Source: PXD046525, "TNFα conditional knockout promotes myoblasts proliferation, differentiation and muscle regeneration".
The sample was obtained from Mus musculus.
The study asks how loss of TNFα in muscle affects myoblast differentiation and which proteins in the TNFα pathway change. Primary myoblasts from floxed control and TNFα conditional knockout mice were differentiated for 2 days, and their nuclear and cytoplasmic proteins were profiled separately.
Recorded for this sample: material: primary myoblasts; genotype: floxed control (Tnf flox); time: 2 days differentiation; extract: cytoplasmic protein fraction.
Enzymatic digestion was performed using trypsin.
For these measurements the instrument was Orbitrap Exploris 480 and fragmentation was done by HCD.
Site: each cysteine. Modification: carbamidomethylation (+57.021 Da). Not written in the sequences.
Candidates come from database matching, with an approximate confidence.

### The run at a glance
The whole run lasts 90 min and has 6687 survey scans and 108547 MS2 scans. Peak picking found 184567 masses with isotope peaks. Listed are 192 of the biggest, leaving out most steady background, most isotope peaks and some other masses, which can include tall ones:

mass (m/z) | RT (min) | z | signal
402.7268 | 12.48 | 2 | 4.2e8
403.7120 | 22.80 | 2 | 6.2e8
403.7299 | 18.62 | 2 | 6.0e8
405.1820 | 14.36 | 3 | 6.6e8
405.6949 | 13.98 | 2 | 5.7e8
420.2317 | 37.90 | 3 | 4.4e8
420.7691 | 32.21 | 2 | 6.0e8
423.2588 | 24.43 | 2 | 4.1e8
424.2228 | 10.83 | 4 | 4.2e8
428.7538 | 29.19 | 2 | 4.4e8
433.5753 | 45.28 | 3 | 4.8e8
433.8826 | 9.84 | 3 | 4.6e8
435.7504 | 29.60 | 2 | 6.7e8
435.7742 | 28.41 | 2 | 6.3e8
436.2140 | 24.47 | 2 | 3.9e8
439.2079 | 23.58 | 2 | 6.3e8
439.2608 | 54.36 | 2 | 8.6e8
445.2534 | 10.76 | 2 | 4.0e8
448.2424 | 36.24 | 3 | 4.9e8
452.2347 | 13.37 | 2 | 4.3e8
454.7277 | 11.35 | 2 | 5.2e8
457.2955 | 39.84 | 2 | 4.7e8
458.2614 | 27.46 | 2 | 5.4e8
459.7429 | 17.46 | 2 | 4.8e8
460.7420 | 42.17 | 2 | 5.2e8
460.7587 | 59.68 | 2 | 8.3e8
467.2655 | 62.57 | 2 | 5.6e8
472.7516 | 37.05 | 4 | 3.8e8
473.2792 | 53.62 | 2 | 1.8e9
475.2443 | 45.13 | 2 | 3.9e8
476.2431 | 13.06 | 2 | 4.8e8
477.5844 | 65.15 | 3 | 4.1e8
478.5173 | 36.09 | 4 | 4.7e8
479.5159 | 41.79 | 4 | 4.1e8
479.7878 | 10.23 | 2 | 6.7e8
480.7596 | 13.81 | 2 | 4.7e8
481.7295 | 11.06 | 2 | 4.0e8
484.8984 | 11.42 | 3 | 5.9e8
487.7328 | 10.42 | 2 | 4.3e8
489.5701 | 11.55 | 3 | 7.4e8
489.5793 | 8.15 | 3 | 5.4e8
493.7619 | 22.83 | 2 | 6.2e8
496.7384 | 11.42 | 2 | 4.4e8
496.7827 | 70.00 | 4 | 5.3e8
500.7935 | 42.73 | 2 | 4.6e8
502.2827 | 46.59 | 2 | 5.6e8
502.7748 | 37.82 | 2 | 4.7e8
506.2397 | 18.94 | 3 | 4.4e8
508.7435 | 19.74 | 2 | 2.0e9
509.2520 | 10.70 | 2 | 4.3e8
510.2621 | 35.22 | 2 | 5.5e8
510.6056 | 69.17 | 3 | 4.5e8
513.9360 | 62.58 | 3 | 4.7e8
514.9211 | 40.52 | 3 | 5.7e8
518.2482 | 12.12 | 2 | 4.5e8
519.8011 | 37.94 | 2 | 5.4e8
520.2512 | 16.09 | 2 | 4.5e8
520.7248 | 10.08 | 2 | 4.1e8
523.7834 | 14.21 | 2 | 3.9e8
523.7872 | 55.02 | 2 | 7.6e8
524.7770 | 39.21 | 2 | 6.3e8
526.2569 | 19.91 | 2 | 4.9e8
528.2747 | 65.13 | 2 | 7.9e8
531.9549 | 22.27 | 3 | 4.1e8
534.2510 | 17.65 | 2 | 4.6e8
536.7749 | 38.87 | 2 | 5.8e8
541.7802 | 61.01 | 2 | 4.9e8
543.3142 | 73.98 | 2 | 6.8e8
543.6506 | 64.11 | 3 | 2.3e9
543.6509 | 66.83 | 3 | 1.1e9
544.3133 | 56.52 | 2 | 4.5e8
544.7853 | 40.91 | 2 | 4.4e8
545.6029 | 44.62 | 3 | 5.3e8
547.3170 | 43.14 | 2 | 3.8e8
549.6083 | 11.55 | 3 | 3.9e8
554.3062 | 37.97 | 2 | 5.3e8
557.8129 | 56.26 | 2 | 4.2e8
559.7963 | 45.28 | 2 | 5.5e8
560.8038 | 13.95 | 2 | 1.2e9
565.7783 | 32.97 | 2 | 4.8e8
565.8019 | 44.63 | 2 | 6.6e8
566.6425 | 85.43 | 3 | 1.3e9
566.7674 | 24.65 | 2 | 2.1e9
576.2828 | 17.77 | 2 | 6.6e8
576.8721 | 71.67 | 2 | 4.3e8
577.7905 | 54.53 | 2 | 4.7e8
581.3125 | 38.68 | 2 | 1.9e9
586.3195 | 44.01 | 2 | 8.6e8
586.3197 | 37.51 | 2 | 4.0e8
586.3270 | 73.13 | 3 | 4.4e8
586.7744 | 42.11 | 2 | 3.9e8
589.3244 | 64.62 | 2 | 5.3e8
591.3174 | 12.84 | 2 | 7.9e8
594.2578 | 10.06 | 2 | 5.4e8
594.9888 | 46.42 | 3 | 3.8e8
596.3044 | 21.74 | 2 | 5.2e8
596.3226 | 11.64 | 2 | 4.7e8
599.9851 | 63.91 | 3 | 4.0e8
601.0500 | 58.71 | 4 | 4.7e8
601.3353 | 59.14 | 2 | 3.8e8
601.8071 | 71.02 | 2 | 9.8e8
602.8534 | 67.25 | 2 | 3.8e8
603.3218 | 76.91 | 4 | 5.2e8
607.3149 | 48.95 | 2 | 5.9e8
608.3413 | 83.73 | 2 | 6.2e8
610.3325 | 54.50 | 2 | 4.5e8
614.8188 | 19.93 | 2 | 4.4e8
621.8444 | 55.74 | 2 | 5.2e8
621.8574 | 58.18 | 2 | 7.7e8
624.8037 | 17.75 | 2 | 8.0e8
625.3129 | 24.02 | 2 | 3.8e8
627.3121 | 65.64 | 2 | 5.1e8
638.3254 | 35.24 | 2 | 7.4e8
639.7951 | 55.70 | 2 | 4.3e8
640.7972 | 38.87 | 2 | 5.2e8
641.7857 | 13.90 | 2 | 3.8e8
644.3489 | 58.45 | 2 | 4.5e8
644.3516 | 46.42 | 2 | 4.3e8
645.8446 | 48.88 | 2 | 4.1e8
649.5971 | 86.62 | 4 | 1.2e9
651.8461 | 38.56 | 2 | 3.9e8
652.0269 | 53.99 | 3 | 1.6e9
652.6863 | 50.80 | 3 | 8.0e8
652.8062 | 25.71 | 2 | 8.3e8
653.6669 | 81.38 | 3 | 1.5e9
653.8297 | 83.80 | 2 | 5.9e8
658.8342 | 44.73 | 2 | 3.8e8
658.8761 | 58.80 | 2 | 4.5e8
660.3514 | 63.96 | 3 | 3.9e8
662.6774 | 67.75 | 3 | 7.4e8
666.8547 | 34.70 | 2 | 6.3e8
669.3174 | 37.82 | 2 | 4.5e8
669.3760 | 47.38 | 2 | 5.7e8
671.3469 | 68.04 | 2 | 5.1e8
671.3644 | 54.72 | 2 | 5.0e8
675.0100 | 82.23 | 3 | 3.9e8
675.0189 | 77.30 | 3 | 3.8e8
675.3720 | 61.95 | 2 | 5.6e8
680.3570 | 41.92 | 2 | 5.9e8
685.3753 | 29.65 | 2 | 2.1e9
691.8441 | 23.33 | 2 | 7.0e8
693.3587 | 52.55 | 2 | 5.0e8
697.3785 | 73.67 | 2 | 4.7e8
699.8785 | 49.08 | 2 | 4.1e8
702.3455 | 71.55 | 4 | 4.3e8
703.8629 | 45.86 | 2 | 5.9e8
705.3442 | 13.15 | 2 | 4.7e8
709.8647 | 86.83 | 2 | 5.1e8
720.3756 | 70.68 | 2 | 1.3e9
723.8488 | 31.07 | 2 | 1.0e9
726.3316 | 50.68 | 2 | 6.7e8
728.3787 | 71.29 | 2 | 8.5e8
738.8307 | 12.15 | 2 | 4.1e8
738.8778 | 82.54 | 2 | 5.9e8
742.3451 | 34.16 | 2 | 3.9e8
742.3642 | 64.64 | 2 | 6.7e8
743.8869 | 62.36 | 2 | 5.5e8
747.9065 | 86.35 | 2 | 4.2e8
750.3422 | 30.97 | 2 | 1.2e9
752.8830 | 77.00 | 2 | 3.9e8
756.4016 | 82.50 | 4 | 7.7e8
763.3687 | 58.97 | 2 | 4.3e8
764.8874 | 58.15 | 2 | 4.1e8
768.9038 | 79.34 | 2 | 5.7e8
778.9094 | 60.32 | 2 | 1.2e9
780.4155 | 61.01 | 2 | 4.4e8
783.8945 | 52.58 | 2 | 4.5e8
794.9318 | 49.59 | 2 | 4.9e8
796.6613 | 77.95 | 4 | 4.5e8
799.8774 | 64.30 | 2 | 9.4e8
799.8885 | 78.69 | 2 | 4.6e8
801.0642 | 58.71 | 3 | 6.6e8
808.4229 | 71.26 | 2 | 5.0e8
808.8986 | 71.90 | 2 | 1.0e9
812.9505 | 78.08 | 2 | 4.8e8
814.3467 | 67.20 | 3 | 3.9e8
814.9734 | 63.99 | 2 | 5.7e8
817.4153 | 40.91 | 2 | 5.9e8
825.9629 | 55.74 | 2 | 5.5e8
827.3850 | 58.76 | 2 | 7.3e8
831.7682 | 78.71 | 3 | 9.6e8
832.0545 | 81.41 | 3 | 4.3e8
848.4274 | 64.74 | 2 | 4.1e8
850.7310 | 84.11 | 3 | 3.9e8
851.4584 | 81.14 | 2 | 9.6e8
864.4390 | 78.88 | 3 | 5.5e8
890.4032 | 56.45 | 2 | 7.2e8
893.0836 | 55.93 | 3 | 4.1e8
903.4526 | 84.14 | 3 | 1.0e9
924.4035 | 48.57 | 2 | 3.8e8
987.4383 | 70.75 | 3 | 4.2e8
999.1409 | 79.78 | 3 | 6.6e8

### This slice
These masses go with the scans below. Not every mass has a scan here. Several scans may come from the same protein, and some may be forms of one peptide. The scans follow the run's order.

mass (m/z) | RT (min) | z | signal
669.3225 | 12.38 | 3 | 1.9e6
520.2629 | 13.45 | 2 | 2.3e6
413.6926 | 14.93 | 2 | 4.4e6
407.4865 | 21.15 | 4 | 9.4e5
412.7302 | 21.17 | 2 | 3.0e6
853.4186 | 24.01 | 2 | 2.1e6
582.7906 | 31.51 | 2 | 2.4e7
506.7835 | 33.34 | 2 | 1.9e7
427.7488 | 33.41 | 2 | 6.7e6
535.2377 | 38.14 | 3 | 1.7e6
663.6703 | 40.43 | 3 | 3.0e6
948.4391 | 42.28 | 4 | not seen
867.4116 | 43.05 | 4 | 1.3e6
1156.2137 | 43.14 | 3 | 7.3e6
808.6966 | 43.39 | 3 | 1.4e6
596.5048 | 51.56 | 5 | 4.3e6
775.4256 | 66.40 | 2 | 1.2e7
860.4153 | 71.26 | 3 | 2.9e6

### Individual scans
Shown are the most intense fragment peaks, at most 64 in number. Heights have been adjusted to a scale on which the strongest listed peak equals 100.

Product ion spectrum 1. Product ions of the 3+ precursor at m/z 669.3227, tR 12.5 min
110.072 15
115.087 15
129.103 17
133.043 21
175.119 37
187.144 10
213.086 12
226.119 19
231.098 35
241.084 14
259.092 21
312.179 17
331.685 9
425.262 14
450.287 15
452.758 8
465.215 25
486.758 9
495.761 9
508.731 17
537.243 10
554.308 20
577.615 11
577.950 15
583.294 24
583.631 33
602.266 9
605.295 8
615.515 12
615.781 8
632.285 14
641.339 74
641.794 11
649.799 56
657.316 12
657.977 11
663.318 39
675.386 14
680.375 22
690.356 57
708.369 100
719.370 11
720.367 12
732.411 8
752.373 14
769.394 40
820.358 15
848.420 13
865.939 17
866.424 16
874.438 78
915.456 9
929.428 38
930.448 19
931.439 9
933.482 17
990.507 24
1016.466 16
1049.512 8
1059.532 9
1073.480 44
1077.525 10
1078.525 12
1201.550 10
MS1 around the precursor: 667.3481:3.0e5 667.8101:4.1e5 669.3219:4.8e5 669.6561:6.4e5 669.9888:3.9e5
Fragment annotation:
mz,ion
708.37,b6
874.44,y15^2
641.34,y5
690.36,b6-H2O
649.80,y11^2
1073.48,y9
769.39,y6
663.32,p-H2O^3
929.43,y7
175.12,y1
231.10,a2
583.63,y15^3+i
465.22,y7^2
990.51,b9
583.29,y15^3
680.38,a6
259.09,b2
133.04,imm(C(cam))
554.31,y4
226.12,internal-PQ
930.45,y16-NH3^2
865.94,y15-NH3^2
508.73,y8^2
933.48,b8
312.18,y2
1016.47,y8
110.07,imm(H)
241.08,b2-H2O
425.26,y3
752.37,y6-NH3
1078.53,b10+i
1077.53,b10
537.24,y9^2
1201.55,y10
1059.53,b10-H2O
486.76,b9-H2O^2
495.76,b9^2
915.46,b8-H2O
Hits:
* EEPRPVPQGSCQSELHR | 99%

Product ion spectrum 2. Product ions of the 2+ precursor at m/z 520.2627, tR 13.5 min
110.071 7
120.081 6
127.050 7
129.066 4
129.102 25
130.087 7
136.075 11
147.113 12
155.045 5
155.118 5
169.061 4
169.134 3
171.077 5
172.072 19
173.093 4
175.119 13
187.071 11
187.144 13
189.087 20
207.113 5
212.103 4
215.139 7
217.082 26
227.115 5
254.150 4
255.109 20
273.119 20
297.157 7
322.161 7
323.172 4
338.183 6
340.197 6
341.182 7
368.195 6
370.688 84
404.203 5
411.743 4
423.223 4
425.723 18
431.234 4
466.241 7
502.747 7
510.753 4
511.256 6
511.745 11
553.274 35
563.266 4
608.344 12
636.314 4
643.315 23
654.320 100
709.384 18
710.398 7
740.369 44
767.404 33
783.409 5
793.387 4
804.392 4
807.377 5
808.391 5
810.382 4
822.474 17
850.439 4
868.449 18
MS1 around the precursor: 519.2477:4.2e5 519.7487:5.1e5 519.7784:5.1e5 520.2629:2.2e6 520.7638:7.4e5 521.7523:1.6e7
Fragment annotation:
mz,ion
654.32,y5
553.27,y4
767.40,y6
255.11,b3-H2O
189.09,internal-TS
273.12,b3
172.07,b2
868.45,y7
425.72,y7-H2O^2
187.14,internal-TL-CO
175.12,y1
511.75,p-NH3^2
136.08,imm(Y)
215.14,internal-TL
466.24,y3
511.26,p-H2O^2
368.20,b4-H2O
338.18,y2
155.05,b2-NH3
171.08,internal-TS-H2O
636.31,y5-H2O
850.44,y7-H2O
Hits:
* GNTLTSQYR | 99%

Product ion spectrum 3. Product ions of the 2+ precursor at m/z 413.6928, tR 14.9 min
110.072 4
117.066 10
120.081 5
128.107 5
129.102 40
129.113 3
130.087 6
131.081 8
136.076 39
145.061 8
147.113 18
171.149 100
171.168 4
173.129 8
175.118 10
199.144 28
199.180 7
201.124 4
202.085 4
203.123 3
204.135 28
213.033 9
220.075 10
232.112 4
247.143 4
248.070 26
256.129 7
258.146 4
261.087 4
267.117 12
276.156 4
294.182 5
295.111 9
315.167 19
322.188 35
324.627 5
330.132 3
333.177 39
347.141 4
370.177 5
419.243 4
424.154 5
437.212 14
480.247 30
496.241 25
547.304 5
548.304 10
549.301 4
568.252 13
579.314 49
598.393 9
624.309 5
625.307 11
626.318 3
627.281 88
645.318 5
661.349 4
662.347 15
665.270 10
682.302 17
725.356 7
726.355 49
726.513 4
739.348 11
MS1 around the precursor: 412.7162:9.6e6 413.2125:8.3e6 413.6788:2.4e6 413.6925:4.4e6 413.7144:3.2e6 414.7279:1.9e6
Fragment annotation:
mz,ion
579.31,y5
129.10,y1-H2O
333.18,y3
480.25,y4
248.07,b2
315.17,y3-H2O
147.11,y1
739.35,y6
220.08,a2
130.09,y1-NH3
370.18,y6^2
120.08,imm(F)
232.11,y4-NH3^2
258.15,y2-H2O
276.16,y2
347.14,b3
Hits:
* SCVFGEK | 99%

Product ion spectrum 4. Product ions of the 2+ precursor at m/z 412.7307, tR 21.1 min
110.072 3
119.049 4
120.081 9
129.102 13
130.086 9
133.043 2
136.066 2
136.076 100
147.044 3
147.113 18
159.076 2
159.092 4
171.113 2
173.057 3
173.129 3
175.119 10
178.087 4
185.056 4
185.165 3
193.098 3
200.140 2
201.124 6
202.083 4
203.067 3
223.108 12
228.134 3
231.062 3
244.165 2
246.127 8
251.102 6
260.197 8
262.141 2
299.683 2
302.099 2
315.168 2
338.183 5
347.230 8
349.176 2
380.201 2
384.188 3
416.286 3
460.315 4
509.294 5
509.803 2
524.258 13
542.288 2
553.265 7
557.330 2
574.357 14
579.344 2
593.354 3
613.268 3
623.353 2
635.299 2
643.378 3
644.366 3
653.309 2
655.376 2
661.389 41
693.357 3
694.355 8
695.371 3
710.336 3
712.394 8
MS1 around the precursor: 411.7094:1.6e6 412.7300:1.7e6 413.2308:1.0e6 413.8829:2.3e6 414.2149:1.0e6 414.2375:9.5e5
Fragment annotation:
mz,ion
136.08,imm(Y)
661.39,y6
147.11,y1
574.36,y5
129.10,y1-H2O
223.11,a2
130.09,y1-NH3
260.20,y2
347.23,y3
201.12,internal-LS
251.10,b2
202.08,internal-SN
460.32,y4
228.13,internal-NL
643.38,y6-H2O
644.37,y6-NH3
173.13,internal-LS-CO
315.17,internal-SNL
557.33,y5-NH3
200.14,internal-NL-CO
Hits:
* YSNLSLK | 99%

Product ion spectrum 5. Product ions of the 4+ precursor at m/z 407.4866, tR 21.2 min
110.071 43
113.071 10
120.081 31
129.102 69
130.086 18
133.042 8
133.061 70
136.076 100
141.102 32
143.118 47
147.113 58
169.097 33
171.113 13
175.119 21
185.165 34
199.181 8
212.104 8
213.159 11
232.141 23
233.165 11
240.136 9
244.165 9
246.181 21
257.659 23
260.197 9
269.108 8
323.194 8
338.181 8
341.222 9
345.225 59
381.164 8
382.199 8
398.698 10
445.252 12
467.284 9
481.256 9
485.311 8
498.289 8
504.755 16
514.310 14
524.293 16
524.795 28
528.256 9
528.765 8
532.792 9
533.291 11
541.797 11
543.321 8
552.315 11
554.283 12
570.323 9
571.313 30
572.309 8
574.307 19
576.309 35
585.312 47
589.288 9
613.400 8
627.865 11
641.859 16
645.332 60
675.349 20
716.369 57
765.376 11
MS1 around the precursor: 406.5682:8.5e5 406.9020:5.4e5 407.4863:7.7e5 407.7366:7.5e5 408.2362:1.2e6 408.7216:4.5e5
Fragment annotation:
mz,ion
345.23,y3
585.31,b10^2
576.31,b10-H2O^2
232.14,y2
175.12,y1
641.86,b11^2
533.29,b9-NH3^2
541.80,b9^2
532.79,b9-H2O^2
133.04,imm(C(cam))
498.29,b8^2
543.32,y10^2
Hits:
* RKPCSRPLSSILGR | 99%

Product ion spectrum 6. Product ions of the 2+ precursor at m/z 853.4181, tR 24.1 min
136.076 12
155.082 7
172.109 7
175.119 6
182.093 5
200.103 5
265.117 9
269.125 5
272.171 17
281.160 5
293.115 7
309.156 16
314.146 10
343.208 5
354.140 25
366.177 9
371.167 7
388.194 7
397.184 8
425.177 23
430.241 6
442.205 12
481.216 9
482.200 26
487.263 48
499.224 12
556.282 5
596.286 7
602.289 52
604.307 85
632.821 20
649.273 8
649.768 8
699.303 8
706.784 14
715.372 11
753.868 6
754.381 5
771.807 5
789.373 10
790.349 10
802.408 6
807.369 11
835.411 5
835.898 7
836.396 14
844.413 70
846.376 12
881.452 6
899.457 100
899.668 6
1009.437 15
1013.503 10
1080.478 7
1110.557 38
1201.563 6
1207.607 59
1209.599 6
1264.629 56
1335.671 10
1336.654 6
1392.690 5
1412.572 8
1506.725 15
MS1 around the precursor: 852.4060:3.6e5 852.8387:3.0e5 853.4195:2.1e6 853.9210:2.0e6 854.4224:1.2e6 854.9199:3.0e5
Fragment annotation:
mz,ion
899.46,y9
604.31,y12^2
844.41,p-H2O^2
1207.61,y12
1264.63,y13
602.29,y6
487.26,y5
1110.56,y11
482.20,b7-NH3
354.14,b5-NH3
425.18,b6-NH3
632.82,y13^2
272.17,y2
309.16,internal-PPN
1506.73,y17
499.22,b7
442.21,b6
807.37,b10
715.37,y7
1335.67,y14
790.35,b10-NH3
314.15,b4
1013.50,y10
366.18,internal-GPPN
481.22,b7-H2O
155.08,internal-GP
172.11,a2
371.17,b5
1201.56,b14-H2O
881.45,y9-H2O
802.41,y8
175.12,y1
430.24,y4
753.87,y17^2
1392.69,y15
343.21,y3
200.10,b2
182.09,b2-H2O
Hits:
* QAGGGAGPPNPSLN[+0.9840]GSAPR | 99%

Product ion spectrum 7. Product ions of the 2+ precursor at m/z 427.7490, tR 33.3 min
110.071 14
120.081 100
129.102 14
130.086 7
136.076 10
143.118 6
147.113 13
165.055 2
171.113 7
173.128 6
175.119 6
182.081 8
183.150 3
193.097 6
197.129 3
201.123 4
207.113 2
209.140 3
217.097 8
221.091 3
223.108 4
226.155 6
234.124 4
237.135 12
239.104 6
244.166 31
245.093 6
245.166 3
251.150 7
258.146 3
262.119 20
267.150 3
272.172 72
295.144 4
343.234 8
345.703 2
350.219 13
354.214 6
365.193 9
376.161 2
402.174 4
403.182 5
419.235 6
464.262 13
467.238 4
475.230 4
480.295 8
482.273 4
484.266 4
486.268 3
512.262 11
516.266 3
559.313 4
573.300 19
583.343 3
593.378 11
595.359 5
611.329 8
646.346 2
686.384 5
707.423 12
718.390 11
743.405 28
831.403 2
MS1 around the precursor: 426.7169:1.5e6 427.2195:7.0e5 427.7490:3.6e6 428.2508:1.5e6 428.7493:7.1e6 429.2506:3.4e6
Fragment annotation:
mz,ion
120.08,imm(F)
244.17,y2
262.12,b2
110.07,imm(H)
129.10,y1-H2O
147.11,y1
350.22,internal-IHV
464.26,internal-NIHV
707.42,y6
237.14,internal-HV
512.26,b4
593.38,y5
365.19,internal-NIH
611.33,b5
343.23,y3
480.30,y4
130.09,y1-NH3
251.15,internal-IH
354.21,y6^2
419.24,p-NH3^2
245.09,b2-NH3
226.16,y2-H2O
234.12,a2
484.27,a4
209.14,internal-HV-CO
197.13,internal-VP
345.70,y6-NH3^2
Hits:
* FNIHVPK | 99%

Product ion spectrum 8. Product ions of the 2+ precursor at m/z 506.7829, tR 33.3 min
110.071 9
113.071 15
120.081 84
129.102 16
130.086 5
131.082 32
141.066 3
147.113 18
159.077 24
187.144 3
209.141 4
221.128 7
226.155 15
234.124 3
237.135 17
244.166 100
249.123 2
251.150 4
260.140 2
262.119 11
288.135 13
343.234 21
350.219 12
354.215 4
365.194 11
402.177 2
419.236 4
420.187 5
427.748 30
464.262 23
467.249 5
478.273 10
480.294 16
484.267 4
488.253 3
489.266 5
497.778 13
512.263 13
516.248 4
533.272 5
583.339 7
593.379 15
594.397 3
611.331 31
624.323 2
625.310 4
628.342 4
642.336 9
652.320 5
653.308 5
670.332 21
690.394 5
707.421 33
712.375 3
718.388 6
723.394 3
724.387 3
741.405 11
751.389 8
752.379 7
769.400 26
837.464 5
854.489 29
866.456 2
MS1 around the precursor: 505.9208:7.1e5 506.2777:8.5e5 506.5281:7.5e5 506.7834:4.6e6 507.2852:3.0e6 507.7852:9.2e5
Against scan 7, the neutral mass is about 158.07 Da heavier. The peaks in common include that scan's y1, y2, y3, y4, y5, y6 and y6^2. Moved by the same mass: that scan's b2 to 420.19 (b4 here), b4 to 670.33 (b6 here), b5 to 769.40 (b7 here).
Fragment annotation:
mz,ion
244.17,y2
120.08,imm(F)
707.42,y6
131.08,a2
427.75,y7^2
854.49,y7
769.40,b7
159.08,b2
464.26,internal-NIHV
670.33,b6
343.23,y3
147.11,y1
237.14,internal-HV
129.10,y1-H2O
480.29,y4
226.16,y2-H2O
593.38,y5
497.78,p-H2O^2
512.26,internal-FNIH
288.14,b3-H2O
350.22,internal-IHV
262.12,internal-FN
365.19,internal-NIH
741.41,a7
478.27,y8^2
642.34,a6
110.07,imm(H)
751.39,b7-H2O
752.38,b7-NH3
221.13,internal-TF-CO
652.32,b6-H2O
420.19,b4
653.31,b6-NH3
837.46,y7-NH3
690.39,y6-NH3
130.09,y1-NH3
533.27,b5
354.22,y6^2
209.14,internal-HV-CO
419.24,y7-NH3^2
251.15,internal-IH
516.25,b5-NH3
141.07,b2-H2O
234.12,internal-FN-CO
866.46,b8
249.12,internal-TF
402.18,b4-H2O
Hits:
* GTFNIHVPK | 99%

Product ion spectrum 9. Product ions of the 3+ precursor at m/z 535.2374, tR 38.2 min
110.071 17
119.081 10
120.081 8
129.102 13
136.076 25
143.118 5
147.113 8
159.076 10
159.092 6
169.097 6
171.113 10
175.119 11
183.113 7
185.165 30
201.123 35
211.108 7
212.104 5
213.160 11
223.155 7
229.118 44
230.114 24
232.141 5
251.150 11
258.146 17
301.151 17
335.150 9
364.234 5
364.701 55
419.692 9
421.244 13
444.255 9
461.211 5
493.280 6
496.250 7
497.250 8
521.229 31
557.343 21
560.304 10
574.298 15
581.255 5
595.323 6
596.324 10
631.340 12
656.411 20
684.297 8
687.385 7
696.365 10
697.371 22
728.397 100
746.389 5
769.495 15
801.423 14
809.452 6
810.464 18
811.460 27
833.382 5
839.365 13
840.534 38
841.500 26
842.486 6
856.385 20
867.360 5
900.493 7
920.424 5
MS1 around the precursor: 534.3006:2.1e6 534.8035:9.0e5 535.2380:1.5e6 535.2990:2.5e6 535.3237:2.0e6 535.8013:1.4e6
Fragment annotation:
mz,ion
521.23,y3
136.08,imm(Y)
110.07,imm(H)
175.12,y1
251.15,b2
335.15,y2
684.30,y4
223.16,a2
159.09,imm(W)
493.28,b4
867.36,y7
920.42,b9
364.23,b3
833.38,b8-H2O
Hits:
* HLLEEDGGS[-18.0106]YWCR | 40%
* HLLEED[-18.0106]GGSYWCR | 15%
* HLLEE[-18.0106]DGGSYWCR | 10%
Too few site-determining ions to place the modification firmly.

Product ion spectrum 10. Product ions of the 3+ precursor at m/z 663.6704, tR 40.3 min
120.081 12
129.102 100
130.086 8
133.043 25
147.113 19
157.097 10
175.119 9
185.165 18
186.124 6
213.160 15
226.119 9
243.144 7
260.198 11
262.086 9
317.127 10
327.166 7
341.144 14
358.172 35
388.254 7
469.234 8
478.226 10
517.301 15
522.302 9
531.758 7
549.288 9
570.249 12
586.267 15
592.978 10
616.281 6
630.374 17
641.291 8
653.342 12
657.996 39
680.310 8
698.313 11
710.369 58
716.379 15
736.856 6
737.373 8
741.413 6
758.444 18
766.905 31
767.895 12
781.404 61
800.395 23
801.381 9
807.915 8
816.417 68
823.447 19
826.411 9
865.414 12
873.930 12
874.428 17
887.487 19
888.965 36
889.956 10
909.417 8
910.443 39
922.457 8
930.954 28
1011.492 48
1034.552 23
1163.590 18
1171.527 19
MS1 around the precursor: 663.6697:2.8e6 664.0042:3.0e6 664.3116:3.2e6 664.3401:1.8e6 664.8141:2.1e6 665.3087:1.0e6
Fragment annotation:
mz,ion
129.10,y1-H2O
816.42,y14^2
710.37,y12^2
658.00,p-NH3^3
358.17,b3
930.95,y16^2
1034.55,y8
147.11,y1
887.49,y7
1163.59,y9
758.44,y6
874.43,y15^2+i
630.37,y5
517.30,y4
341.14,b3-NH3
767.90,y13^2
570.25,b5
865.41,b15^2
120.08,imm(F)
873.93,y15^2
698.31,b7
260.20,y2
478.23,b9^2
801.38,b14^2
226.12,b2-NH3
826.41,b8
130.09,y1-NH3
641.29,b6
680.31,b12^2
922.46,y16-NH3^2
807.92,y14-NH3^2
388.25,y3
243.14,b2
741.41,y6-NH3
616.28,b11^2
186.12,internal-GK
736.86,b13^2
Hits:
* KNDPDAGKEFEQIEQLK | 99%

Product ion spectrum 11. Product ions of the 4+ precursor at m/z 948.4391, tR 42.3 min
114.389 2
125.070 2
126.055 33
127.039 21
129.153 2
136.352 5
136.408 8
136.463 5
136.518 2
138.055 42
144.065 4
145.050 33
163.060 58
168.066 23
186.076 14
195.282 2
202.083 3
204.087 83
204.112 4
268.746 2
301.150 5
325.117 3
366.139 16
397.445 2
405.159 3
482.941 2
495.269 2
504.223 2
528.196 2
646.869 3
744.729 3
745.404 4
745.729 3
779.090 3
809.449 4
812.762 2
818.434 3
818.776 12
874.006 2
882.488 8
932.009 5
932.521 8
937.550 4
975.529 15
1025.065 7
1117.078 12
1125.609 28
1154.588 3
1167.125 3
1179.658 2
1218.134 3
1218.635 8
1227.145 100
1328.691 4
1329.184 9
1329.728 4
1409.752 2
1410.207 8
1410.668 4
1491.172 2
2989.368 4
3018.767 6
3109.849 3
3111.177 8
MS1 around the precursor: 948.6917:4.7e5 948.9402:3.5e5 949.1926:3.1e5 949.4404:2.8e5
Fragment annotation:
mz,ion
1227.15,Y1^2
204.09,HexNAc
138.06,HexNAc fragment
1125.61,Y0^2
168.07,HexNAc-2H2O
366.14,HexHexNAc
975.53,y17^2
186.08,HexNAc-H2O
1329.18,Y2^2+i
882.49,y15^2
1025.07,y18^2
932.01,y16^2
301.15,b3
809.45,y7
1328.69,Y2^2
144.07,HexNAc fragment
937.55,y8
202.08,b2
818.43,Y1^3
528.20,Hex2HexNAc
1179.66,y10
Hits:
* SN[+1540.5285]VSVEENVILEKPSHVELK | 90%

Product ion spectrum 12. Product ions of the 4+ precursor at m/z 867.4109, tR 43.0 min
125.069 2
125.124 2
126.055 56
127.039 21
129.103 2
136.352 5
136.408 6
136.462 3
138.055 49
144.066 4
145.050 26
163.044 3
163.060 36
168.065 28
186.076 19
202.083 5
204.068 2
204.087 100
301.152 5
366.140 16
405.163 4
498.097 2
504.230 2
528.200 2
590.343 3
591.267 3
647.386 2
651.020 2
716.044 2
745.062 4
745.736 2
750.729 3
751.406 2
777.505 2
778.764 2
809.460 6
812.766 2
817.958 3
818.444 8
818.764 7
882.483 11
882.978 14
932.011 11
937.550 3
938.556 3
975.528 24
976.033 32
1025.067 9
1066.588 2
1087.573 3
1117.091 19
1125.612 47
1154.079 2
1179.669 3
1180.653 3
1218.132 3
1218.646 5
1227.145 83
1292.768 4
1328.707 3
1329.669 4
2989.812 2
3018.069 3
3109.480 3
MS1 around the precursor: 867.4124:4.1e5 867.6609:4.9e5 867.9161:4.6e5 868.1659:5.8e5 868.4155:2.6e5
Fragment annotation:
mz,ion
204.09,HexNAc
1227.15,Y1^2
138.06,HexNAc fragment
1125.61,Y0^2
976.03,y17^2+i
168.07,HexNAc-2H2O
975.53,y17^2
186.08,HexNAc-H2O
366.14,HexHexNAc
882.98,y15^2+i
932.01,y16^2
882.48,y15^2
1025.07,y18^2
818.44,Y1^3
809.46,y7
301.15,b3
202.08,b2
144.07,HexNAc fragment
1292.77,y11
1328.71,Y2^2
817.96,y14^2
750.73,Y0^3
938.56,y8+i
590.34,y10^2
937.55,y8
1179.67,y10
1066.59,y9
129.10,y1-H2O
528.20,Hex2HexNAc
Hits:
* SN[+1216.4229]VSVEENVILEKPSHVELK | 90%

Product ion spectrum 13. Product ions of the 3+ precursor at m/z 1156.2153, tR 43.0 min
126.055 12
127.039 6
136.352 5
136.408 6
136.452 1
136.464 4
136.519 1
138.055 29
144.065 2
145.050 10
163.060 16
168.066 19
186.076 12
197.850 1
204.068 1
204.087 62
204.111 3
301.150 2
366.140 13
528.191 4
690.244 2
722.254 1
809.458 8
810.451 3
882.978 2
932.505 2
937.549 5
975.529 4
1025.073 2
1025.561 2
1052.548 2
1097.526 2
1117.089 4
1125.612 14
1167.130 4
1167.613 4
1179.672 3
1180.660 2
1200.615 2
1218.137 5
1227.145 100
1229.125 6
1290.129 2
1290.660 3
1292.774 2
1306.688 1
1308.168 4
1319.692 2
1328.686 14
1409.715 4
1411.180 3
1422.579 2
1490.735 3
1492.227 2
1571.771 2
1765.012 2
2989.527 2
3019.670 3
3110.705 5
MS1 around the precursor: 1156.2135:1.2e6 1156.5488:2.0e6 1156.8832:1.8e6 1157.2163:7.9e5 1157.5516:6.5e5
Fragment annotation:
mz,ion
1227.15,Y1^2
204.09,HexNAc
138.06,HexNAc fragment
168.07,HexNAc-2H2O
1328.69,Y2^2
1125.61,Y0^2
366.14,HexHexNAc
186.08,HexNAc-H2O
809.46,y7
937.55,y8
1409.72,Y3^2
975.53,y17^2
528.19,Hex2HexNAc
1179.67,y10
1490.74,Y4^2
144.07,HexNAc fragment
1292.77,y11
1025.07,y18^2
301.15,b3
1052.55,b19^2
1571.77,Y5^2
Hits:
* SN[+1216.4229]VSVEENVILEKPSHVELK | 90%

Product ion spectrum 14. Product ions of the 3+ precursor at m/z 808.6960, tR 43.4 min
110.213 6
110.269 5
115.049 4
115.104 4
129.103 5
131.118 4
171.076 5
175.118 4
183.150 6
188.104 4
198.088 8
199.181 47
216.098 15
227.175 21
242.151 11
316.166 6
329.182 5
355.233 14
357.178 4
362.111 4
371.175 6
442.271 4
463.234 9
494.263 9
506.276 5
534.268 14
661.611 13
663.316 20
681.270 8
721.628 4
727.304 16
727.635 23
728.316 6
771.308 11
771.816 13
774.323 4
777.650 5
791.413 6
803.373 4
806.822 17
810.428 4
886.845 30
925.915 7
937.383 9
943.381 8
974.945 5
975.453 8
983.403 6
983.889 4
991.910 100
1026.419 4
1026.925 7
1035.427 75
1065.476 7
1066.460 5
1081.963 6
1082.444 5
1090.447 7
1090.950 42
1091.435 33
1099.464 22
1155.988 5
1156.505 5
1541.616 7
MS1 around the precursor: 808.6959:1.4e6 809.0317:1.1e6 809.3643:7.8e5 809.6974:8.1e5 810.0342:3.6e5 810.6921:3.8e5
Fragment annotation:
mz,ion
991.91,y16^2
1035.43,y17^2
199.18,a2
1090.95,y18-NH3^2
886.85,y14^2
1099.46,y18^2
227.18,b2
806.82,y13^2
216.10,internal-QS
355.23,b3
771.82,y12^2+i
242.15,internal-LQ
771.31,y12^2
937.38,y6
198.09,internal-QS-H2O
943.38,y15^2
681.27,y4
1541.62,y12
1090.45,y18-H2O^2
1065.48,y7
1026.93,y17-NH3^2
371.18,internal-PLC
983.40,y16-NH3^2
329.18,internal-LQS
1155.99,y19^2
1026.42,y17-H2O^2
442.27,b4
175.12,y1
188.10,internal-QS-CO
Hits:
* LLQSPLCAGCGSDKQQCWCR | 99%

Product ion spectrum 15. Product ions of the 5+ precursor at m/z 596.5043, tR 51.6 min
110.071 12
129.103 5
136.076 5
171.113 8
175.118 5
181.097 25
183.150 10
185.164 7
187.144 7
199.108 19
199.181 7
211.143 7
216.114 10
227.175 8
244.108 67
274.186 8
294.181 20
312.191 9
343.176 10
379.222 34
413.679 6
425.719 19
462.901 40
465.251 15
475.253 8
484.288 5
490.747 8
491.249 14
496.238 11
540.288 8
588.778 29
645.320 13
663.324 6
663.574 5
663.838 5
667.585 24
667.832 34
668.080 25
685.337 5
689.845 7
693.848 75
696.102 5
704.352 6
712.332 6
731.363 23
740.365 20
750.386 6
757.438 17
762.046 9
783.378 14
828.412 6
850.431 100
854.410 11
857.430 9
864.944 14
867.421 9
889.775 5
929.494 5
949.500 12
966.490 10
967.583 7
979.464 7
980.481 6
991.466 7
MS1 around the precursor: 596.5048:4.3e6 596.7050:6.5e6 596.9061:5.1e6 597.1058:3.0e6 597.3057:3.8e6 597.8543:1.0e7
Fragment annotation:
mz,ion
693.85,y13^2
462.90,y13^3
588.78,y11^2
181.10,b2-H2O
731.36,b15-H2O^2
294.18,b3-H2O
740.37,b15^2
199.11,b2
783.38,y7
864.94,y17^2
645.32,y12^2
110.07,imm(H)
496.24,y9^2
854.41,y8
183.15,internal-LP-CO
857.43,y25^3
312.19,b3
762.05,y22^3
171.11,a2
540.29,y4
274.19,y2
211.14,internal-LP
689.85,b14^2
991.47,y9
750.39,y14^2
828.41,y24^3
712.33,y6
175.12,y1
889.78,y26^3
685.34,y13-NH3^2
Hits:
* PTLPSAQMSSHLGATLPIGQHAAGDHEVR | 99%

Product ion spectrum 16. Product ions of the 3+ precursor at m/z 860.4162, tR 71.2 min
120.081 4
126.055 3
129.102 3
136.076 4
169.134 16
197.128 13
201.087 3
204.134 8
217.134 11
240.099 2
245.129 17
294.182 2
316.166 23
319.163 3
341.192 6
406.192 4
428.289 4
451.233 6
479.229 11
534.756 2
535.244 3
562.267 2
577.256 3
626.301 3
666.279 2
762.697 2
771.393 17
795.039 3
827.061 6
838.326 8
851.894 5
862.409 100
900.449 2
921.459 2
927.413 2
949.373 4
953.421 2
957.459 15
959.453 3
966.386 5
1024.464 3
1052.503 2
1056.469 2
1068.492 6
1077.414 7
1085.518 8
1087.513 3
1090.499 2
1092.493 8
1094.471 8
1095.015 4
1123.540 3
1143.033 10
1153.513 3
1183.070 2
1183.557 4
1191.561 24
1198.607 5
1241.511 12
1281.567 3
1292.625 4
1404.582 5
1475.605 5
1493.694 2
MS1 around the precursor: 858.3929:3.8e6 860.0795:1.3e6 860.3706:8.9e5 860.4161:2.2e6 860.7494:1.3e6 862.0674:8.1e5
Fragment annotation:
mz,ion
1191.56,y21^2
771.39,y6
169.13,a2
957.46,y8
197.13,b2
479.23,y8^2
1143.03,y20^2
1085.52,y9
204.13,y2
1068.49,y9-NH3
341.19,y3
827.06,y22^3
1198.61,y10
120.08,imm(F)
1123.54,b11
129.10,y1-H2O
1052.50,b10
534.76,y9-NH3^2
294.18,b3
900.45,y7
1493.69,b14
921.46,b9
Hits:
* VPPPPQSMSMAEQLQGEPWFHGK picked at isotope +1 | 99%

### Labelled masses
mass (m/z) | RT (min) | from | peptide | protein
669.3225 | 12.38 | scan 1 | EEPRPVPQGSCQSELHR | Igfbp4
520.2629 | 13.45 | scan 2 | GNTLTSQYR | Emb
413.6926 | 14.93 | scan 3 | SCVFGEK | Emb
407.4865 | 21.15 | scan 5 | RKPCSRPLSSILGR | Shc1
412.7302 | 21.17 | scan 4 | YSNLSLK | Emb
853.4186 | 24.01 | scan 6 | QAGGGAGPPNPSLN[+0.9840]GSAPR | Shc1
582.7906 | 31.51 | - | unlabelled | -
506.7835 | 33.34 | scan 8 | GTFNIHVPK | Emb
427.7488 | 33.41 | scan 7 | FNIHVPK | Emb
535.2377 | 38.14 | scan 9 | HLLEEDGGS[-18.0106]YWCR (only a guess) | Emb, if the peptide is right
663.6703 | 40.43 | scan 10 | KNDPDAGKEFEQIEQLK | Emb
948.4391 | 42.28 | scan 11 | SN[+1540.5285]VSVEENVILEKPSHVELK | Emb
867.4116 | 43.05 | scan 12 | SN[+1216.4229]VSVEENVILEKPSHVELK | Emb
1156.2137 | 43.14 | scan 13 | SN[+1216.4229]VSVEENVILEKPSHVELK | Emb
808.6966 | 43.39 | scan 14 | LLQSPLCAGCGSDKQQCWCR | Anapc2
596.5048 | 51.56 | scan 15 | PTLPSAQMSSHLGATLPIGQHAAGDHEVR | Shc1
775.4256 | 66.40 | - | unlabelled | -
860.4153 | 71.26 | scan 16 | VPPPPQSMSMAEQLQGEPWFHGK picked at isotope +1 | Shc1

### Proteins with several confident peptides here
- Scans 2, 3, 4, 7, 8, 10, 11, 12 and 13: 7 peptides of Embigin (Emb, P21995). These scans cover residues 53-59, 69-88, 123-131, 144-150, 154-162 and 292-308 of its 330 residues. Scan 9 may belong here too.
- Scans 5, 6, 15 and 16: 4 peptides of SHC-transforming protein 1 (Shc1, P98083). These scans cover residues 209-222, 375-403, 434-452 and 466-488 of its 579 residues.